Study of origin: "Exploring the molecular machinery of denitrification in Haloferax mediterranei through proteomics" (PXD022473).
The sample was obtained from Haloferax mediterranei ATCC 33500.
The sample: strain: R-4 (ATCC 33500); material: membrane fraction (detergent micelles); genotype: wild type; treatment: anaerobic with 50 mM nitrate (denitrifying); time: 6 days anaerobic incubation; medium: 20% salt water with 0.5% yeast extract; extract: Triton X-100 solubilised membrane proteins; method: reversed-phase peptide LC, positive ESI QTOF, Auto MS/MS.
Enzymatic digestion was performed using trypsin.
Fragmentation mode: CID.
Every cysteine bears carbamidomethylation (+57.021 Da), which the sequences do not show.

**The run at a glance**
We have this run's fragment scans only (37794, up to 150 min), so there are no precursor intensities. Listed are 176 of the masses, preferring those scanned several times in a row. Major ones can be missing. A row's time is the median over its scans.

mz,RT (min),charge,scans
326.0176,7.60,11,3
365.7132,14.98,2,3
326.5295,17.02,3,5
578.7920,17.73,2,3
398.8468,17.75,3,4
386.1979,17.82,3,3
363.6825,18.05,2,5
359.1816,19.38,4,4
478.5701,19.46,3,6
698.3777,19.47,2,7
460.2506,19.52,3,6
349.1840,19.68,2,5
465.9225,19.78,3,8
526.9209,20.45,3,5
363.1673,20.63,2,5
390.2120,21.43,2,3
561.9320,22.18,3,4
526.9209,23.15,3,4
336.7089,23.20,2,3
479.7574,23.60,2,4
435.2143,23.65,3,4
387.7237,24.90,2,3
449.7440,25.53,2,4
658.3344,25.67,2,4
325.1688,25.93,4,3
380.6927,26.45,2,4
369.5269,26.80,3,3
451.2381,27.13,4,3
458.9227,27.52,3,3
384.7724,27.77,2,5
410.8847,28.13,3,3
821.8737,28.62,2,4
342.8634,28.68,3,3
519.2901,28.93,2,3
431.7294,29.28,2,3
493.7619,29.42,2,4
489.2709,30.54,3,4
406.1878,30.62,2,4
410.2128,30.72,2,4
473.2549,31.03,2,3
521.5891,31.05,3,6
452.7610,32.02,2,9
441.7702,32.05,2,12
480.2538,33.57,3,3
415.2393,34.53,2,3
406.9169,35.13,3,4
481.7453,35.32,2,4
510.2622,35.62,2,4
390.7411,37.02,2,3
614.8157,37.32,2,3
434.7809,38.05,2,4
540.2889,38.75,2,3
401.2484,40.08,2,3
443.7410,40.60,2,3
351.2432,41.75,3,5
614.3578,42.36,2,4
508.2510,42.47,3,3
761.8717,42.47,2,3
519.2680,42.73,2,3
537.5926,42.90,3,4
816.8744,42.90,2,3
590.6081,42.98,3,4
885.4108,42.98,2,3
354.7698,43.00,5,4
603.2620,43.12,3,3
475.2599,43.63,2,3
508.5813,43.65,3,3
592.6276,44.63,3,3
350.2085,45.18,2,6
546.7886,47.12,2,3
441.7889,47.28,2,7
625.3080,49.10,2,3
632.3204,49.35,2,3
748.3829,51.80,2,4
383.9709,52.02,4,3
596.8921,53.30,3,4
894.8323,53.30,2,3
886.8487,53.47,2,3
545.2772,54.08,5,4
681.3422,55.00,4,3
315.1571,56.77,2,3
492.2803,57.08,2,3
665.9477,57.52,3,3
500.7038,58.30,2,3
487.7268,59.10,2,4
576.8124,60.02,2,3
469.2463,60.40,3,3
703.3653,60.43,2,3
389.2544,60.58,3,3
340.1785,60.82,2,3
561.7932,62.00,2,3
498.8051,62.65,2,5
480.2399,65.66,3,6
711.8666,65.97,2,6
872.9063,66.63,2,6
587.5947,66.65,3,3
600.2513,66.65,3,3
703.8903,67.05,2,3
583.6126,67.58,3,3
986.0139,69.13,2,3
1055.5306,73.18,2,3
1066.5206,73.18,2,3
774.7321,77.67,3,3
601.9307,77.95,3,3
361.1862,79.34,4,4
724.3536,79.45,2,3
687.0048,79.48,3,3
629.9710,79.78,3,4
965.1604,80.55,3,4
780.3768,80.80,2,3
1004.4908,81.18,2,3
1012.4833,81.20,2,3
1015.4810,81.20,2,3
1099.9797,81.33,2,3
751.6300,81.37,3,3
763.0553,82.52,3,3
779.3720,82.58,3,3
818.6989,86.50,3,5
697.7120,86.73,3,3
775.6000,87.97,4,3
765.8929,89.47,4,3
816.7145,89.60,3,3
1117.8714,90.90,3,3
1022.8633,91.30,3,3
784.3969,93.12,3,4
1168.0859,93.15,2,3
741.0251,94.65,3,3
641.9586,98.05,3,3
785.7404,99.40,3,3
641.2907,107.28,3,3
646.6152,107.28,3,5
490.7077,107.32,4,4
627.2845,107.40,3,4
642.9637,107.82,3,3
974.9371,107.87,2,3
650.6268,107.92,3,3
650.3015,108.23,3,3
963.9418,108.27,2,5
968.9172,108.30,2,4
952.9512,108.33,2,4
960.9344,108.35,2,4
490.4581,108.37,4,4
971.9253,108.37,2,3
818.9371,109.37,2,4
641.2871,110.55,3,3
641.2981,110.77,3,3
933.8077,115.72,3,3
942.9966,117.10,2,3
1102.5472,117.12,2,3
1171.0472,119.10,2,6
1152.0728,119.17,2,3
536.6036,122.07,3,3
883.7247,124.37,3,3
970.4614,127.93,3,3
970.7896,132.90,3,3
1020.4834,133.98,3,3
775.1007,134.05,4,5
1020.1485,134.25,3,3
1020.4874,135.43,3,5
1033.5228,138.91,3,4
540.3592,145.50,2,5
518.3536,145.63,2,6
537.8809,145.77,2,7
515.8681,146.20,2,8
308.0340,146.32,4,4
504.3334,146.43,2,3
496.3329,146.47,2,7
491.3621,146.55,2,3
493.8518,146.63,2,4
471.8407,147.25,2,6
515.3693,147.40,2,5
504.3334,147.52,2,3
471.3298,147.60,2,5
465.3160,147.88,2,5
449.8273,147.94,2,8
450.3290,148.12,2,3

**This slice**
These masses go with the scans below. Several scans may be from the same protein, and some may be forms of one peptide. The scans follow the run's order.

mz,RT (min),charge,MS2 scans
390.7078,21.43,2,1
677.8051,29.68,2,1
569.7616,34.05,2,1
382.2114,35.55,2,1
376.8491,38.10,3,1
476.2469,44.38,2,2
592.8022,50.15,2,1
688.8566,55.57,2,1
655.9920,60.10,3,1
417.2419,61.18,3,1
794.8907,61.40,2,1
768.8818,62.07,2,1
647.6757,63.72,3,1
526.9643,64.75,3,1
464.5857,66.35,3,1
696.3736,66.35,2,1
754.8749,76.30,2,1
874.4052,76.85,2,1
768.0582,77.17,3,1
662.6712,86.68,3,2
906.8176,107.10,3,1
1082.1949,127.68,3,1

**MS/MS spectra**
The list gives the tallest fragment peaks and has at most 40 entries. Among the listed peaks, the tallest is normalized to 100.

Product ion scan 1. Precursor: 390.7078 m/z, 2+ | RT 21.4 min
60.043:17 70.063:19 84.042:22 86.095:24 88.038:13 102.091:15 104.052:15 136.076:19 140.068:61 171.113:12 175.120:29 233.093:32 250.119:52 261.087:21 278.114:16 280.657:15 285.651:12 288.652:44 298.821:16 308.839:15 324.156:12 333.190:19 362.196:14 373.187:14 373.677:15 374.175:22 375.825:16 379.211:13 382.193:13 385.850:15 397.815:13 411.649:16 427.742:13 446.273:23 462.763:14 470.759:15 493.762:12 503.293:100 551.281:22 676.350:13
First choice: NYGLGTR
Assignment confidence: 99%
Ions assigned:
60.043 17 none
70.063 19 none
84.042 22 none
86.095 24 L/I immonium
88.038 13 none
102.091 15 none
104.052 15 none
136.076 19 Y immonium
140.068 61 none
171.113 12 none
175.120 29 y1
233.093 32 none
250.119 52 a2
261.087 21 b2-NH3
278.114 16 b2
280.657 15 none
285.651 12 none
288.652 44 none
298.821 16 none
308.839 15 none
324.156 12 none
333.190 19 y3
362.196 14 none
373.187 14 none
373.677 15 none
374.175 22 none
375.825 16 none
379.211 13 none
382.193 13 precursor-NH3++
385.850 15 none
397.815 13 none
411.649 16 none
427.742 13 none
446.273 23 y4
462.763 14 none
470.759 15 none
493.762 12 none
503.293 100 y5
551.281 22 none
676.350 13 none

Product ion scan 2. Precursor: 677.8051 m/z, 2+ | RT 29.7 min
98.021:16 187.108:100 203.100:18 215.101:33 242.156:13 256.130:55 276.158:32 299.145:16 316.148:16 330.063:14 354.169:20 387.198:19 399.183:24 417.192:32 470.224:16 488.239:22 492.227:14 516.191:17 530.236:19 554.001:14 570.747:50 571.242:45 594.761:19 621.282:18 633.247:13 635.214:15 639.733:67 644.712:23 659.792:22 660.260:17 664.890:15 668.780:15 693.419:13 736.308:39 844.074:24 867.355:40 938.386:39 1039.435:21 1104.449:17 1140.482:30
First choice: DVTTAMDESETR
Assignment confidence: 90%
Ions assigned:
98.021 16 none
187.108 100 a2
203.100 18 int(TT)
215.101 33 b2
242.156 13 none
256.130 55 none
276.158 32 none
299.145 16 none
316.148 16 b3
330.063 14 none
354.169 20 none
387.198 19 y3-H2O
399.183 24 b4-H2O
417.192 32 b4
470.224 16 b5-H2O
488.239 22 b5
492.227 14 none
516.191 17 none
530.236 19 none
554.001 14 none
570.747 50 y10++
571.242 45 none
594.761 19 none
621.282 18 y5
633.247 13 none
635.214 15 none
639.733 67 none
644.712 23 none
659.792 22 none
660.260 17 none
664.890 15 none
668.780 15 precursor-H2O++
693.419 13 none
736.308 39 y6
844.074 24 none
867.355 40 y7
938.386 39 y8
1039.435 21 y9
1104.449 17 none
1140.482 30 y10

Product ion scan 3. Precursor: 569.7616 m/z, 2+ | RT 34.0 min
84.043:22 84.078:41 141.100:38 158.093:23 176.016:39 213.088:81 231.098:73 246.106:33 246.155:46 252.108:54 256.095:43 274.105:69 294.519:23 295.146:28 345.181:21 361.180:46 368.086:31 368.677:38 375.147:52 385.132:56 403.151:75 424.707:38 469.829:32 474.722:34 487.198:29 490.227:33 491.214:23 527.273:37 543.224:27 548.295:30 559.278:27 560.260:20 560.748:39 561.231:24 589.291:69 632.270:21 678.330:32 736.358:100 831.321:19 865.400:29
First choice: DGTEFVEDAR
Assignment confidence: 90%
Ions assigned:
84.043 22 E-H2O immonium
84.078 41 none
141.100 38 none
158.093 23 y1-NH3
176.016 39 none
213.088 81 int(TE-H2O)
231.098 73 int(TE)
246.106 33 a3
246.155 46 y2
252.108 54 none
256.095 43 b3-H2O
274.105 69 b3
294.519 23 none
295.146 28 y5++
345.181 21 none
361.180 46 y3
368.086 31 none
368.677 38 y6++
375.147 52 a4
385.132 56 b4-H2O
403.151 75 b4
424.707 38 none
469.829 32 none
474.722 34 y8-H2O++
487.198 29 none
490.227 33 y4
491.214 23 int(FVED)
527.273 37 none
543.224 27 none
548.295 30 none
559.278 27 none
560.260 20 none
560.748 39 precursor-H2O++
561.231 24 precursor-NH3++
589.291 69 y5
632.270 21 none
678.330 32 none
736.358 100 y6
831.321 19 none
865.400 29 y7

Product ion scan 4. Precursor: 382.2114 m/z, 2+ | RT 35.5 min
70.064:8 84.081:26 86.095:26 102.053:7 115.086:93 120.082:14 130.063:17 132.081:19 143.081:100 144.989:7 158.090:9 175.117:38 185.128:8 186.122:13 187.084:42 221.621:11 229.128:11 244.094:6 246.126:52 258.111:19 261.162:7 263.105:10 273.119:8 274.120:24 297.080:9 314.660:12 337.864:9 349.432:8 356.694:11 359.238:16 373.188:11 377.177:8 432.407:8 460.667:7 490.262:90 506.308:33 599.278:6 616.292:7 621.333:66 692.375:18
First choice: AADFLAR
Assignment confidence: 99%
Ions assigned:
70.064 8 none
84.081 26 none
86.095 26 L/I immonium
102.053 7 none
115.086 93 a2
120.082 14 F immonium
130.063 17 none
132.081 19 none
143.081 100 b2
144.989 7 none
158.090 9 y1-NH3
175.117 38 y1
185.128 8 int(LA)
186.122 13 none
187.084 42 none
221.621 11 none
229.128 11 y2-NH3
244.094 6 none
246.126 52 none
258.111 19 b3
261.162 7 none
263.105 10 none
273.119 8 none
274.120 24 none
297.080 9 none
314.660 12 none
337.864 9 none
349.432 8 none
356.694 11 none
359.238 16 y3
373.188 11 none
377.177 8 none
432.407 8 none
460.667 7 none
490.262 90 none
506.308 33 y4
599.278 6 none
616.292 7 none
621.333 66 y5
692.375 18 y6

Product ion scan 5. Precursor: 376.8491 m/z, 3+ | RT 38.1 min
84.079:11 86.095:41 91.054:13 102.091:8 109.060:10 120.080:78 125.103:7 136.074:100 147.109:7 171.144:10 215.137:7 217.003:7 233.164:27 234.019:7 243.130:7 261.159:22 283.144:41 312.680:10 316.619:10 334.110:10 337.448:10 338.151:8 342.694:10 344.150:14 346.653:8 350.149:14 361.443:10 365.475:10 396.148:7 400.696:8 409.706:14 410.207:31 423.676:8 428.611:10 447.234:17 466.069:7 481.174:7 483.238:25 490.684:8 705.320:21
First choice: YFIEEHYK
Assignment confidence: 95%
Ions assigned:
84.079 11 none
86.095 41 L/I immonium
91.054 13 none
102.091 8 none
109.060 10 none
120.080 78 F immonium
125.103 7 none
136.074 100 Y immonium
147.109 7 none
171.144 10 none
215.137 7 none
217.003 7 none
233.164 27 int(FI-CO)
234.019 7 none
243.130 7 none
261.159 22 int(FI)
283.144 41 a2
312.680 10 none
316.619 10 none
334.110 10 none
337.448 10 none
338.151 8 none
342.694 10 none
344.150 14 none
346.653 8 none
350.149 14 none
361.443 10 none
365.475 10 none
396.148 7 int(EEH)
400.696 8 y6-H2O++
409.706 14 y6++
410.207 31 none
423.676 8 none
428.611 10 none
447.234 17 y3
466.069 7 none
481.174 7 none
483.238 25 y7++
490.684 8 none
705.320 21 y5

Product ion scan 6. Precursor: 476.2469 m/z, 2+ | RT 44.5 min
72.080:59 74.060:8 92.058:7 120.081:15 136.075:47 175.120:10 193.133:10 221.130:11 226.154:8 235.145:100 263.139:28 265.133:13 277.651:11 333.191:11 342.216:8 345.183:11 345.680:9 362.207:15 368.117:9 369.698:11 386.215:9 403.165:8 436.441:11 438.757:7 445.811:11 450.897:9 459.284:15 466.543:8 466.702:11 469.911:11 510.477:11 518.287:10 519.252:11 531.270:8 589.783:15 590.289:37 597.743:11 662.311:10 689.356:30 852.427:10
First choice: VYVAADWK
Assignment confidence: 90%
Ions assigned:
72.080 59 V immonium
74.060 8 none
92.058 7 none
120.081 15 none
136.075 47 Y immonium
175.120 10 none
193.133 10 none
221.130 11 none
226.154 8 none
235.145 100 a2
263.139 28 b2
265.133 13 none
277.651 11 none
333.191 11 y2
342.216 8 none
345.183 11 y6++
345.680 9 none
362.207 15 b3
368.117 9 none
369.698 11 none
386.215 9 none
403.165 8 none
436.441 11 none
438.757 7 none
445.811 11 none
450.897 9 none
459.284 15 none
466.543 8 none
466.702 11 none
469.911 11 none
510.477 11 none
518.287 10 none
519.252 11 y4
531.270 8 none
589.783 15 none
590.289 37 y5
597.743 11 none
662.311 10 none
689.356 30 y6
852.427 10 y7

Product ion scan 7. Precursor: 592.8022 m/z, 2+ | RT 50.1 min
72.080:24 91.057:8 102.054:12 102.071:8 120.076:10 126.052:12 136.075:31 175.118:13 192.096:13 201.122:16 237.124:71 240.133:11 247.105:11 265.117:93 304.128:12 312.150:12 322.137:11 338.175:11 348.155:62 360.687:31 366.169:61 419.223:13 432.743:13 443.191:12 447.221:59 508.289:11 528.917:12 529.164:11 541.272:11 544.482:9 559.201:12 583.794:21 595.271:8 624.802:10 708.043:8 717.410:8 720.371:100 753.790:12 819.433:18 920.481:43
First choice: TYTVPDVYAR
Assignment confidence: 99%
Ions assigned:
72.080 24 V immonium
91.057 8 none
102.054 12 none
102.071 8 none
120.076 10 none
126.052 12 none
136.075 31 Y immonium
175.118 13 y1
192.096 13 none
201.122 16 int(TV)
237.124 71 a2
240.133 11 none
247.105 11 b2-H2O
265.117 93 b2
304.128 12 none
312.150 12 none
322.137 11 none
338.175 11 a3
348.155 62 b3-H2O
360.687 31 y6++
366.169 61 b3
419.223 13 none
432.743 13 none
443.191 12 none
447.221 59 b4-H2O
508.289 11 y4
528.917 12 none
529.164 11 none
541.272 11 none
544.482 9 none
559.201 12 none
583.794 21 precursor-H2O++
595.271 8 none
624.802 10 none
708.043 8 none
717.410 8 none
720.371 100 y6
753.790 12 none
819.433 18 y7
920.481 43 y8

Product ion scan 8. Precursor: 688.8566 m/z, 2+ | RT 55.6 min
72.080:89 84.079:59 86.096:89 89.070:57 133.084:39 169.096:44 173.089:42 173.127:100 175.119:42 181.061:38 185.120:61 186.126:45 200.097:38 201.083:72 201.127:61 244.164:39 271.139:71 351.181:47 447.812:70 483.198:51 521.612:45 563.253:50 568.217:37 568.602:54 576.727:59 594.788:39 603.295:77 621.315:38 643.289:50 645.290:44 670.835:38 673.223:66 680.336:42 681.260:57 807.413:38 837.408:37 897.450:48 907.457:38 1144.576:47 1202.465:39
First choice: EAAQAVADEFVAR
Assignment confidence: 90%
Ions assigned:
72.080 89 V immonium
84.079 59 none
86.096 89 none
89.070 57 none
133.084 39 none
169.096 44 none
173.089 42 a2
173.127 100 none
175.119 42 y1
181.061 38 none
185.120 61 none
186.126 45 none
200.097 38 none
201.083 72 b2
201.127 61 none
244.164 39 none
271.139 71 none
351.181 47 none
447.812 70 none
483.198 51 none
521.612 45 none
563.253 50 none
568.217 37 none
568.602 54 none
576.727 59 none
594.788 39 none
603.295 77 none
621.315 38 none
643.289 50 none
645.290 44 none
670.835 38 none
673.223 66 none
680.336 42 precursor-NH3++
681.260 57 none
807.413 38 y7
837.408 37 none
897.450 48 none
907.457 38 none
1144.576 47 none
1202.465 39 none

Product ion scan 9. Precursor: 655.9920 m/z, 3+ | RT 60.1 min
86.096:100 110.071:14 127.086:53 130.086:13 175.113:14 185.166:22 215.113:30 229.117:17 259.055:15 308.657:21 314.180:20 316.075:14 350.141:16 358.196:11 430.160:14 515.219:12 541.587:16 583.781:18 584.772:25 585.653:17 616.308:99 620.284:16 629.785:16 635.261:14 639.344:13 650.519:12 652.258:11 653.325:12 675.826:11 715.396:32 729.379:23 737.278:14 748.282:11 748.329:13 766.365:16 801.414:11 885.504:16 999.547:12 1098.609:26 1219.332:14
First choice: ELTHDVADGLDAIPENTR
Assignment confidence: 60%
Ions assigned:
86.096 100 L/I immonium
110.071 14 H immonium
127.086 53 none
130.086 13 none
175.113 14 none
185.166 22 none
215.113 30 none
229.117 17 none
259.055 15 none
308.657 21 y5++
314.180 20 none
316.075 14 none
350.141 16 none
358.196 11 none
430.160 14 none
515.219 12 none
541.587 16 none
583.781 18 b11++
584.772 25 none
585.653 17 none
616.308 99 y5
620.284 16 none
629.785 16 none
635.261 14 none
639.344 13 none
650.519 12 none
652.258 11 none
653.325 12 none
675.826 11 b13++
715.396 32 none
729.379 23 y6
737.278 14 none
748.282 11 none
748.329 13 none
766.365 16 b7
801.414 11 none
885.504 16 none
999.547 12 none
1098.609 26 none
1219.332 14 none

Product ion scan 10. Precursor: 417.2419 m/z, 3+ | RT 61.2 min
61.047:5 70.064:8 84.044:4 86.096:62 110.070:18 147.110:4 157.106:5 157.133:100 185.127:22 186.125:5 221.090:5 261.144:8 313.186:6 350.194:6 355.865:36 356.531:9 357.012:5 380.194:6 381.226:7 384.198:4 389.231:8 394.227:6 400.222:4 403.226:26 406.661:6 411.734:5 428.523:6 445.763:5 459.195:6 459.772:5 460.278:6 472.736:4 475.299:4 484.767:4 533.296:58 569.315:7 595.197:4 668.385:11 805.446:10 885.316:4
First choice: AIPFRPAVHLE
Assignment confidence: 50%
Ions assigned:
61.047 5 none
70.064 8 P immonium
84.044 4 E-H2O immonium
86.096 62 L/I immonium
110.070 18 H immonium
147.110 4 none
157.106 5 none
157.133 100 a2
185.127 22 b2
186.125 5 none
221.090 5 none
261.144 8 y2
313.186 6 none
350.194 6 none
355.865 36 y9+++
356.531 9 none
357.012 5 none
380.194 6 y3-H2O
381.226 7 none
384.198 4 none
389.231 8 none
394.227 6 none
400.222 4 none
403.226 26 none
406.661 6 none
411.734 5 none
428.523 6 none
445.763 5 none
459.195 6 none
459.772 5 none
460.278 6 none
472.736 4 none
475.299 4 none
484.767 4 y8++
533.296 58 y9++
569.315 7 none
595.197 4 none
668.385 11 int(PFRPAV)
805.446 10 none
885.316 4 none

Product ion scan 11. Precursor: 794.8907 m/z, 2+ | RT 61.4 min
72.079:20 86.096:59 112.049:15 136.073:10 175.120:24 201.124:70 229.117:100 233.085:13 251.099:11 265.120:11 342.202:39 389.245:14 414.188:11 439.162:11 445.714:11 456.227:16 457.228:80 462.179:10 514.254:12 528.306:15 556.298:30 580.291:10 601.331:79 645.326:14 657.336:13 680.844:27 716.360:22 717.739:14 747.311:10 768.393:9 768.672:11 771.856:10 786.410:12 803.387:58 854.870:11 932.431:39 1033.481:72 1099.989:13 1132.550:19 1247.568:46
First choice: DIIDVTESDPDTIR
Assignment confidence: 99%
Ions assigned:
72.079 20 V immonium
86.096 59 L/I immonium
112.049 15 none
136.073 10 none
175.120 24 y1
201.124 70 a2
229.117 100 b2
233.085 13 none
251.099 11 none
265.120 11 none
342.202 39 b3
389.245 14 y3
414.188 11 none
439.162 11 none
445.714 11 none
456.227 16 none
457.228 80 b4
462.179 10 none
514.254 12 none
528.306 15 a5
556.298 30 b5
580.291 10 none
601.331 79 y5
645.326 14 none
657.336 13 b6
680.844 27 y12++
716.360 22 y6
717.739 14 none
747.311 10 none
768.393 9 none
768.672 11 none
771.856 10 none
786.410 12 none
803.387 58 y7
854.870 11 none
932.431 39 y8
1033.481 72 y9
1099.989 13 none
1132.550 19 y10
1247.568 46 y11

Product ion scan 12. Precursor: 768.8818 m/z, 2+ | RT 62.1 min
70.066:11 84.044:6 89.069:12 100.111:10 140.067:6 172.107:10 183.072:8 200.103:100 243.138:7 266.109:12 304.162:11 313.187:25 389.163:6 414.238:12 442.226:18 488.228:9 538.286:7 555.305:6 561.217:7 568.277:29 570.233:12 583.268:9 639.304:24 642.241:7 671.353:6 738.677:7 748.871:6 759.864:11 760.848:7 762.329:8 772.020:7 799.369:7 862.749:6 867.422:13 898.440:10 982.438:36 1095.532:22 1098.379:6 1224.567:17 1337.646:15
First choice: AQLELDEVATYER
Assignment confidence: 99%
Ions assigned:
70.066 11 none
84.044 6 E-H2O immonium
89.069 12 none
100.111 10 none
140.067 6 none
172.107 10 a2
183.072 8 b2-NH3
200.103 100 b2
243.138 7 none
266.109 12 none
304.162 11 y2
313.187 25 b3
389.163 6 none
414.238 12 none
442.226 18 b4
488.228 9 none
538.286 7 b5-NH3
555.305 6 b5
561.217 7 none
568.277 29 y4
570.233 12 none
583.268 9 none
639.304 24 y5
642.241 7 none
671.353 6 none
738.677 7 none
748.871 6 none
759.864 11 precursor-H2O++
760.848 7 none
762.329 8 none
772.020 7 none
799.369 7 b7
862.749 6 none
867.422 13 y7
898.440 10 b8
982.438 36 y8
1095.532 22 y9
1098.379 6 none
1224.567 17 y10
1337.646 15 y11

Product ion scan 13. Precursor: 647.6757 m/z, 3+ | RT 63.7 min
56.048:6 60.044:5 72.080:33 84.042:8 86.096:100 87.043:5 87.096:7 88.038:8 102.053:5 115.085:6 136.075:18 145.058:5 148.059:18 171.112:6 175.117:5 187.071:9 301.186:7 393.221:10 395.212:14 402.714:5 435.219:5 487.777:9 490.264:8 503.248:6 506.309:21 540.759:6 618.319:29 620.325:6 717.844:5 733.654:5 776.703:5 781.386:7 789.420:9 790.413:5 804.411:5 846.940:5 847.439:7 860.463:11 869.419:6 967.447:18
First choice: GHVVLPGEAIGEYGADTVR selected as M+1
Assignment confidence: 90%
Ions assigned:
56.048 6 none
60.044 5 none
72.080 33 V immonium
84.042 8 none
86.096 100 L/I immonium
87.043 5 none
87.096 7 none
88.038 8 D immonium
102.053 5 E immonium
115.085 6 none
136.075 18 Y immonium
145.058 5 none
148.059 18 none
171.112 6 int(IG)
175.117 5 y1
187.071 9 int(GE)
301.186 7 none
393.221 10 b4
395.212 14 b8++
402.714 5 none
435.219 5 none
487.777 9 none
490.264 8 y4
503.248 6 none
506.309 21 b5
540.759 6 none
618.319 29 y6
620.325 6 none
717.844 5 y14++
733.654 5 none
776.703 5 none
781.386 7 y7
789.420 9 b8
790.413 5 none
804.411 5 none
846.940 5 none
847.439 7 none
860.463 11 b9
869.419 6 none
967.447 18 y9

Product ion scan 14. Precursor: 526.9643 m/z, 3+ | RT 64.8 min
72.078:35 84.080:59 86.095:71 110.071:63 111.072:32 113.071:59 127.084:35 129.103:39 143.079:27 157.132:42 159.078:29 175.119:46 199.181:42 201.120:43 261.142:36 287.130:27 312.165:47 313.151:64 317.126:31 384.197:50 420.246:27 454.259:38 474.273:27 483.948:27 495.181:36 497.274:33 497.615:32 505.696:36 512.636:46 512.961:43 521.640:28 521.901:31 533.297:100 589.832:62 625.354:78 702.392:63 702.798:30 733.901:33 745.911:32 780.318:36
First choice: ASK[Carbamyl]AIPFRPAVHLE
Assignment confidence: 40%
Ions assigned:
72.078 35 V immonium
84.080 59 none
86.095 71 L/I immonium
110.071 63 H immonium
111.072 32 none
113.071 59 none
127.084 35 none
129.103 39 none
143.079 27 none
157.132 42 none
159.078 29 b2
175.119 46 none
199.181 42 none
201.120 43 none
261.142 36 y2
287.130 27 none
312.165 47 b3-H2O
313.151 64 b3-NH3
317.126 31 none
384.197 50 none
420.246 27 none
454.259 38 none
474.273 27 y12+++
483.948 27 none
495.181 36 none
497.274 33 y4
497.615 32 none
505.696 36 none
512.636 46 none
512.961 43 none
521.640 28 none
521.901 31 none
533.297 100 y9++
589.832 62 y10++
625.354 78 y11++
702.392 63 y12-NH3++
702.798 30 none
733.901 33 none
745.911 32 y13-NH3++
780.318 36 none

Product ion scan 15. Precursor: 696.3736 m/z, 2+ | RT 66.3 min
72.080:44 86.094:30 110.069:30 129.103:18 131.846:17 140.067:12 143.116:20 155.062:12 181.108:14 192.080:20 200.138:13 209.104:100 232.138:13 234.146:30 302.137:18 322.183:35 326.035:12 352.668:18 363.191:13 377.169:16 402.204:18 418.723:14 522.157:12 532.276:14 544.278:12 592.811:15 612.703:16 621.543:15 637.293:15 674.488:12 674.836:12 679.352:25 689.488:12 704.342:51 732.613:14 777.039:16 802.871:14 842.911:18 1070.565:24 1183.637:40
First choice: AHLFNYLGIESK
Assignment confidence: 90%
Ions assigned:
72.080 44 none
86.094 30 L/I immonium
110.069 30 H immonium
129.103 18 y1-H2O
131.846 17 none
140.067 12 none
143.116 20 none
155.062 12 none
181.108 14 a2
192.080 20 none
200.138 13 none
209.104 100 b2
232.138 13 none
234.146 30 y2
302.137 18 none
322.183 35 b3
326.035 12 none
352.668 18 none
363.191 13 y3
377.169 16 none
402.204 18 none
418.723 14 none
522.157 12 none
532.276 14 none
544.278 12 none
592.811 15 none
612.703 16 none
621.543 15 none
637.293 15 none
674.488 12 none
674.836 12 none
679.352 25 none
689.488 12 none
704.342 51 none
732.613 14 none
777.039 16 none
802.871 14 none
842.911 18 none
1070.565 24 y9
1183.637 40 y10

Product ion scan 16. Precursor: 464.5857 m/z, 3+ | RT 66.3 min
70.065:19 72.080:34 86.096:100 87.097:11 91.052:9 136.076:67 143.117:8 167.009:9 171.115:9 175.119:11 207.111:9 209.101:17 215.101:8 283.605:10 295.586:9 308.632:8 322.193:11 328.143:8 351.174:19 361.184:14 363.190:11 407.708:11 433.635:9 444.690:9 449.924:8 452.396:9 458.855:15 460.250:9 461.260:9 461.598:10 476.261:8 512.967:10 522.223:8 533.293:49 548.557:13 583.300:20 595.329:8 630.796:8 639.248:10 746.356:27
First choice: AHLFNYLGIESK
Assignment confidence: 99%
Ions assigned:
70.065 19 none
72.080 34 none
86.096 100 L/I immonium
87.097 11 none
91.052 9 none
136.076 67 Y immonium
143.117 8 none
167.009 9 none
171.115 9 none
175.119 11 none
207.111 9 none
209.101 17 b2
215.101 8 none
283.605 10 none
295.586 9 none
308.632 8 none
322.193 11 b3
328.143 8 none
351.174 19 none
361.184 14 none
363.190 11 y3
407.708 11 none
433.635 9 none
444.690 9 none
449.924 8 none
452.396 9 none
458.855 15 none
460.250 9 none
461.260 9 none
461.598 10 none
476.261 8 none
512.967 10 none
522.223 8 none
533.293 49 y5
548.557 13 none
583.300 20 b5
595.329 8 none
630.796 8 none
639.248 10 none
746.356 27 b6

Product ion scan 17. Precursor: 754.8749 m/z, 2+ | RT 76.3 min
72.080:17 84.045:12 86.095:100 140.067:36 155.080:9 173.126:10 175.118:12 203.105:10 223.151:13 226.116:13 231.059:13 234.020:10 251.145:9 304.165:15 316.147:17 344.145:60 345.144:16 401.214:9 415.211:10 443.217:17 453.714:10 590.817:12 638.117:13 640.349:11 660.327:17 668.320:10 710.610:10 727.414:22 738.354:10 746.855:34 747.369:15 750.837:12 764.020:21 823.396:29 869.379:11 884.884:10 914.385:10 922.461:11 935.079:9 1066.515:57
First choice: DDLVGSVYDQLER
Assignment confidence: 90%
Ions assigned:
72.080 17 V immonium
84.045 12 E-H2O immonium
86.095 100 L/I immonium
140.067 36 none
155.080 9 none
173.126 10 none
175.118 12 y1
203.105 10 none
223.151 13 none
226.116 13 none
231.059 13 b2
234.020 10 none
251.145 9 none
304.165 15 y2
316.147 17 a3
344.145 60 b3
345.144 16 none
401.214 9 none
415.211 10 none
443.217 17 b4
453.714 10 none
590.817 12 none
638.117 13 none
640.349 11 none
660.327 17 y5
668.320 10 b7-H2O
710.610 10 none
727.414 22 none
738.354 10 none
746.855 34 none
747.369 15 none
750.837 12 none
764.020 21 none
823.396 29 y6
869.379 11 none
884.884 10 none
914.385 10 none
922.461 11 y7
935.079 9 none
1066.515 57 y9

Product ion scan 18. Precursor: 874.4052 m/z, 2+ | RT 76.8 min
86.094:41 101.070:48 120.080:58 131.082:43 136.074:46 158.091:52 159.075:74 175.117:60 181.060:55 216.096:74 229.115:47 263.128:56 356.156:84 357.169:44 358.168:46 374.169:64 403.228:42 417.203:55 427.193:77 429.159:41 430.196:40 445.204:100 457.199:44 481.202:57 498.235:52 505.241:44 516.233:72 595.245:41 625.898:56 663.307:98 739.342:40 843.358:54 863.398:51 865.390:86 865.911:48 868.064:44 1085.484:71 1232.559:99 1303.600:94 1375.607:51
First choice: SASQAAFYNFEEDLR
Assignment confidence: 99%
Ions assigned:
86.094 41 L/I immonium
101.070 48 Q immonium
120.080 58 F immonium
131.082 43 a2
136.074 46 Y immonium
158.091 52 y1-NH3
159.075 74 b2
175.117 60 y1
181.060 55 none
216.096 74 int(SQ)
229.115 47 none
263.128 56 none
356.156 84 b4-H2O
357.169 44 none
358.168 46 int(ASQA)
374.169 64 b4
403.228 42 y3
417.203 55 none
427.193 77 b5-H2O
429.159 41 none
430.196 40 none
445.204 100 b5
457.199 44 none
481.202 57 none
498.235 52 b6-H2O
505.241 44 none
516.233 72 b6
595.245 41 none
625.898 56 none
663.307 98 b7
739.342 40 none
843.358 54 none
863.398 51 none
865.390 86 precursor-H2O++
865.911 48 none
868.064 44 none
1085.484 71 y8
1232.559 99 y9
1303.600 94 y10
1375.607 51 none

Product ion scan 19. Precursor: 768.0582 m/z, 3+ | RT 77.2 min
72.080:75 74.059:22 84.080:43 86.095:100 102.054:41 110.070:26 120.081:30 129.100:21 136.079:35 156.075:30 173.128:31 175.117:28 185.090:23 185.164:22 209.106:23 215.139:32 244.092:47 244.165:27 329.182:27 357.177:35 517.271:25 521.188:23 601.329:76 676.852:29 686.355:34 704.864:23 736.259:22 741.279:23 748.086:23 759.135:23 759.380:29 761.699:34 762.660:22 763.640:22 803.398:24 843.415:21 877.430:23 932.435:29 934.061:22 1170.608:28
Compared with scan 11, this peptide measures about 713.39 Da heavier. The peaks in common include scan 11's y1, y5, y7 and y8. Moved by the same mass: that scan's b4 to 1170.608 (b10 here).
First choice: LTEDVRDIIDVTESDPDTIR
Assignment confidence: 80%
Ions assigned:
72.080 75 V immonium
74.059 22 T immonium
84.080 43 none
86.095 100 L/I immonium
102.054 41 E immonium
110.070 26 none
120.081 30 none
129.100 21 none
136.079 35 none
156.075 30 none
173.128 31 none
175.117 28 y1
185.090 23 none
185.164 22 none
209.106 23 none
215.139 32 b2
244.092 47 none
244.165 27 none
329.182 27 none
357.177 35 none
517.271 25 none
521.188 23 none
601.329 76 y5
676.852 29 b12-H2O++
686.355 34 none
704.864 23 none
736.259 22 none
741.279 23 none
748.086 23 none
759.135 23 none
759.380 29 none
761.699 34 none
762.660 22 none
763.640 22 none
803.398 24 y7
843.415 21 none
877.430 23 none
932.435 29 y8
934.061 22 none
1170.608 28 b10

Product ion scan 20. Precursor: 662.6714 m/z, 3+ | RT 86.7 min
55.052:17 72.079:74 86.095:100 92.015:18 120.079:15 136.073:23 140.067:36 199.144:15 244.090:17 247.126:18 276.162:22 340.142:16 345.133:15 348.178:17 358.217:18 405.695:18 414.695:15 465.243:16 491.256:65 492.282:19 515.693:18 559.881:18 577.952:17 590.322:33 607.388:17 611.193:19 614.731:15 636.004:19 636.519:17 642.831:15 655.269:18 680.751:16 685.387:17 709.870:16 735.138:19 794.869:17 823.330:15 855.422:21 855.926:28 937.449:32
First choice: EKGNAVNDLVQDLVSQTR
Assignment confidence: 60%
Ions assigned:
55.052 17 none
72.079 74 V immonium
86.095 100 L/I immonium
92.015 18 none
120.079 15 none
136.073 23 none
140.067 36 none
199.144 15 none
244.090 17 int(QD)
247.126 18 none
276.162 22 y2
340.142 16 none
345.133 15 none
348.178 17 b7-H2O++
358.217 18 none
405.695 18 b8-H2O++
414.695 15 b8++
465.243 16 y8-NH3++
491.256 65 y4
492.282 19 none
515.693 18 none
559.881 18 none
577.952 17 none
590.322 33 y5
607.388 17 none
611.193 19 none
614.731 15 none
636.004 19 none
636.519 17 none
642.831 15 none
655.269 18 none
680.751 16 none
685.387 17 y6-H2O
709.870 16 none
735.138 19 none
794.869 17 none
823.330 15 none
855.422 21 none
855.926 28 b16++
937.449 32 none

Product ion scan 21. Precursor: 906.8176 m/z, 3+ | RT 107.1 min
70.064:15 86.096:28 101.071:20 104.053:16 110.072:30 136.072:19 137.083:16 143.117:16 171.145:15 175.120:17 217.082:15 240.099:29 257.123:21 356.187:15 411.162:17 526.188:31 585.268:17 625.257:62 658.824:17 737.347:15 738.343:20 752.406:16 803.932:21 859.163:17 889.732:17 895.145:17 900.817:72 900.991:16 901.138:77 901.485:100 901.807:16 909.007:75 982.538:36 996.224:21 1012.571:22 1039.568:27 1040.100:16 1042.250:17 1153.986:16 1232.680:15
First choice: QQGDNVLFPIAWHVTGTPIIGAVER
Assignment confidence: 90%
Ions assigned:
70.064 15 P immonium
86.096 28 L/I immonium
101.071 20 a1
104.053 16 none
110.072 30 H immonium
136.072 19 none
137.083 16 none
143.117 16 none
171.145 15 none
175.120 17 y1
217.082 15 none
240.099 29 b2-NH3
257.123 21 b2
356.187 15 none
411.162 17 b4-H2O
526.188 31 b5-NH3
585.268 17 none
625.257 62 b6-NH3
658.824 17 none
737.347 15 b7-H2O
738.343 20 b7-NH3
752.406 16 none
803.932 21 y15++
859.163 17 none
889.732 17 none
895.145 17 none
900.817 72 precursor-H2O+++
900.991 16 none
901.138 77 precursor-NH3+++
901.485 100 none
901.807 16 none
909.007 75 y17++
982.538 36 y18++
996.224 21 none
1012.571 22 y10
1039.568 27 none
1040.100 16 none
1042.250 17 none
1153.986 16 none
1232.680 15 none

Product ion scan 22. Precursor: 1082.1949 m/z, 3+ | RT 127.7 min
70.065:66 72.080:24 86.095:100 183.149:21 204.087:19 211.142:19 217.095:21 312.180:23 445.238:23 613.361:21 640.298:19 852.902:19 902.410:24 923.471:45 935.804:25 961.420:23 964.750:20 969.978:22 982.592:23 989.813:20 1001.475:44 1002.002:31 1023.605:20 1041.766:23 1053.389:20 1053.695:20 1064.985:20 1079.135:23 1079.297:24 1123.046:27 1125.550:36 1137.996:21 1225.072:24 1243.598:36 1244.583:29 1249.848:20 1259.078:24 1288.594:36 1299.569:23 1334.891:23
First choice: LPWDDQFVIEPLSDSTIYMAYYTIAHR
Assignment confidence: 90%
Ions assigned:
70.065 66 P immonium
72.080 24 V immonium
86.095 100 L/I immonium
183.149 21 a2
204.087 19 none
211.142 19 b2
217.095 21 none
312.180 23 y2
445.238 23 none
613.361 21 none
640.298 19 none
852.902 19 y14++
902.410 24 b7
923.471 45 y7
935.804 25 none
961.420 23 none
964.750 20 none
969.978 22 none
982.592 23 none
989.813 20 none
1001.475 44 b8
1002.002 31 none
1023.605 20 none
1041.766 23 none
1053.389 20 none
1053.695 20 none
1064.985 20 none
1079.135 23 none
1079.297 24 none
1123.046 27 none
1125.550 36 y9
1137.996 21 none
1225.072 24 none
1243.598 36 b10
1244.583 29 none
1249.848 20 none
1259.078 24 none
1288.594 36 y10
1299.569 23 none
1334.891 23 none

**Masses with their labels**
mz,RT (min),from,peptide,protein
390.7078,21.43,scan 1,NYGLGTR,leuS
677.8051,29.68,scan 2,DVTTAMDESETR,leuS
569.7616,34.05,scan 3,DGTEFVEDAR,FAD-binding protein (I3R5K1)
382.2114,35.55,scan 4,AADFLAR,leuS
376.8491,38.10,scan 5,YFIEEHYK,leuS
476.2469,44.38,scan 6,VYVAADWK,leuS
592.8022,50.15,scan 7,TYTVPDVYAR,leuS
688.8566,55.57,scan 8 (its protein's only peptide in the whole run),EAAQAVADEFVAR,cof (rests on one peptide)
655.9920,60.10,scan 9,ELTHDVADGLDAIPENTR (uncertain),"leuS, if the peptide is right"
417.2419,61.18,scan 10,AIPFRPAVHLE (only a guess),"leuS, if the peptide is right"
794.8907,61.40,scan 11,DIIDVTESDPDTIR,leuS
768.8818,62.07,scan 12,AQLELDEVATYER,leuS
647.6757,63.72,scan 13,GHVVLPGEAIGEYGADTVR selected as M+1,leuS
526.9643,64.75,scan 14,ASK[Carbamyl]AIPFRPAVHLE (only a guess),"leuS, if the peptide is right"
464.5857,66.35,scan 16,AHLFNYLGIESK,FAD-binding protein (I3R5K1)
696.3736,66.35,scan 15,AHLFNYLGIESK,FAD-binding protein (I3R5K1)
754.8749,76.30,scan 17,DDLVGSVYDQLER,leuS
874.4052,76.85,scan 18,SASQAAFYNFEEDLR,leuS
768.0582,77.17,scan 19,LTEDVRDIIDVTESDPDTIR (uncertain),"leuS, if the peptide is right"
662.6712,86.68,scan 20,EKGNAVNDLVQDLVSQTR (uncertain),"leuS, if the peptide is right"
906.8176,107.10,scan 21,QQGDNVLFPIAWHVTGTPIIGAVER,leuS
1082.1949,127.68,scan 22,LPWDDQFVIEPLSDSTIYMAYYTIAHR,leuS

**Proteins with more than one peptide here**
- Scans 1, 2, 4, 5, 6, 7, 11, 12, 13, 17, 18, 21 and 22: 13 peptides of Leucine--tRNA ligase (leuS, I3R1P3). These scans cover residues 54-63, 67-91, 126-133, 507-540, 636-654, 671-683, 720-746, 827-848 and 903-922 of its 958 residues. Scans 9, 10, 14, 19 and 20 may belong here too.
- Scans 3, 15 and 16: 2 peptides of FAD-binding protein (HFX_1807, I3R5K1). These scans cover residues 40-61 of its 184 residues.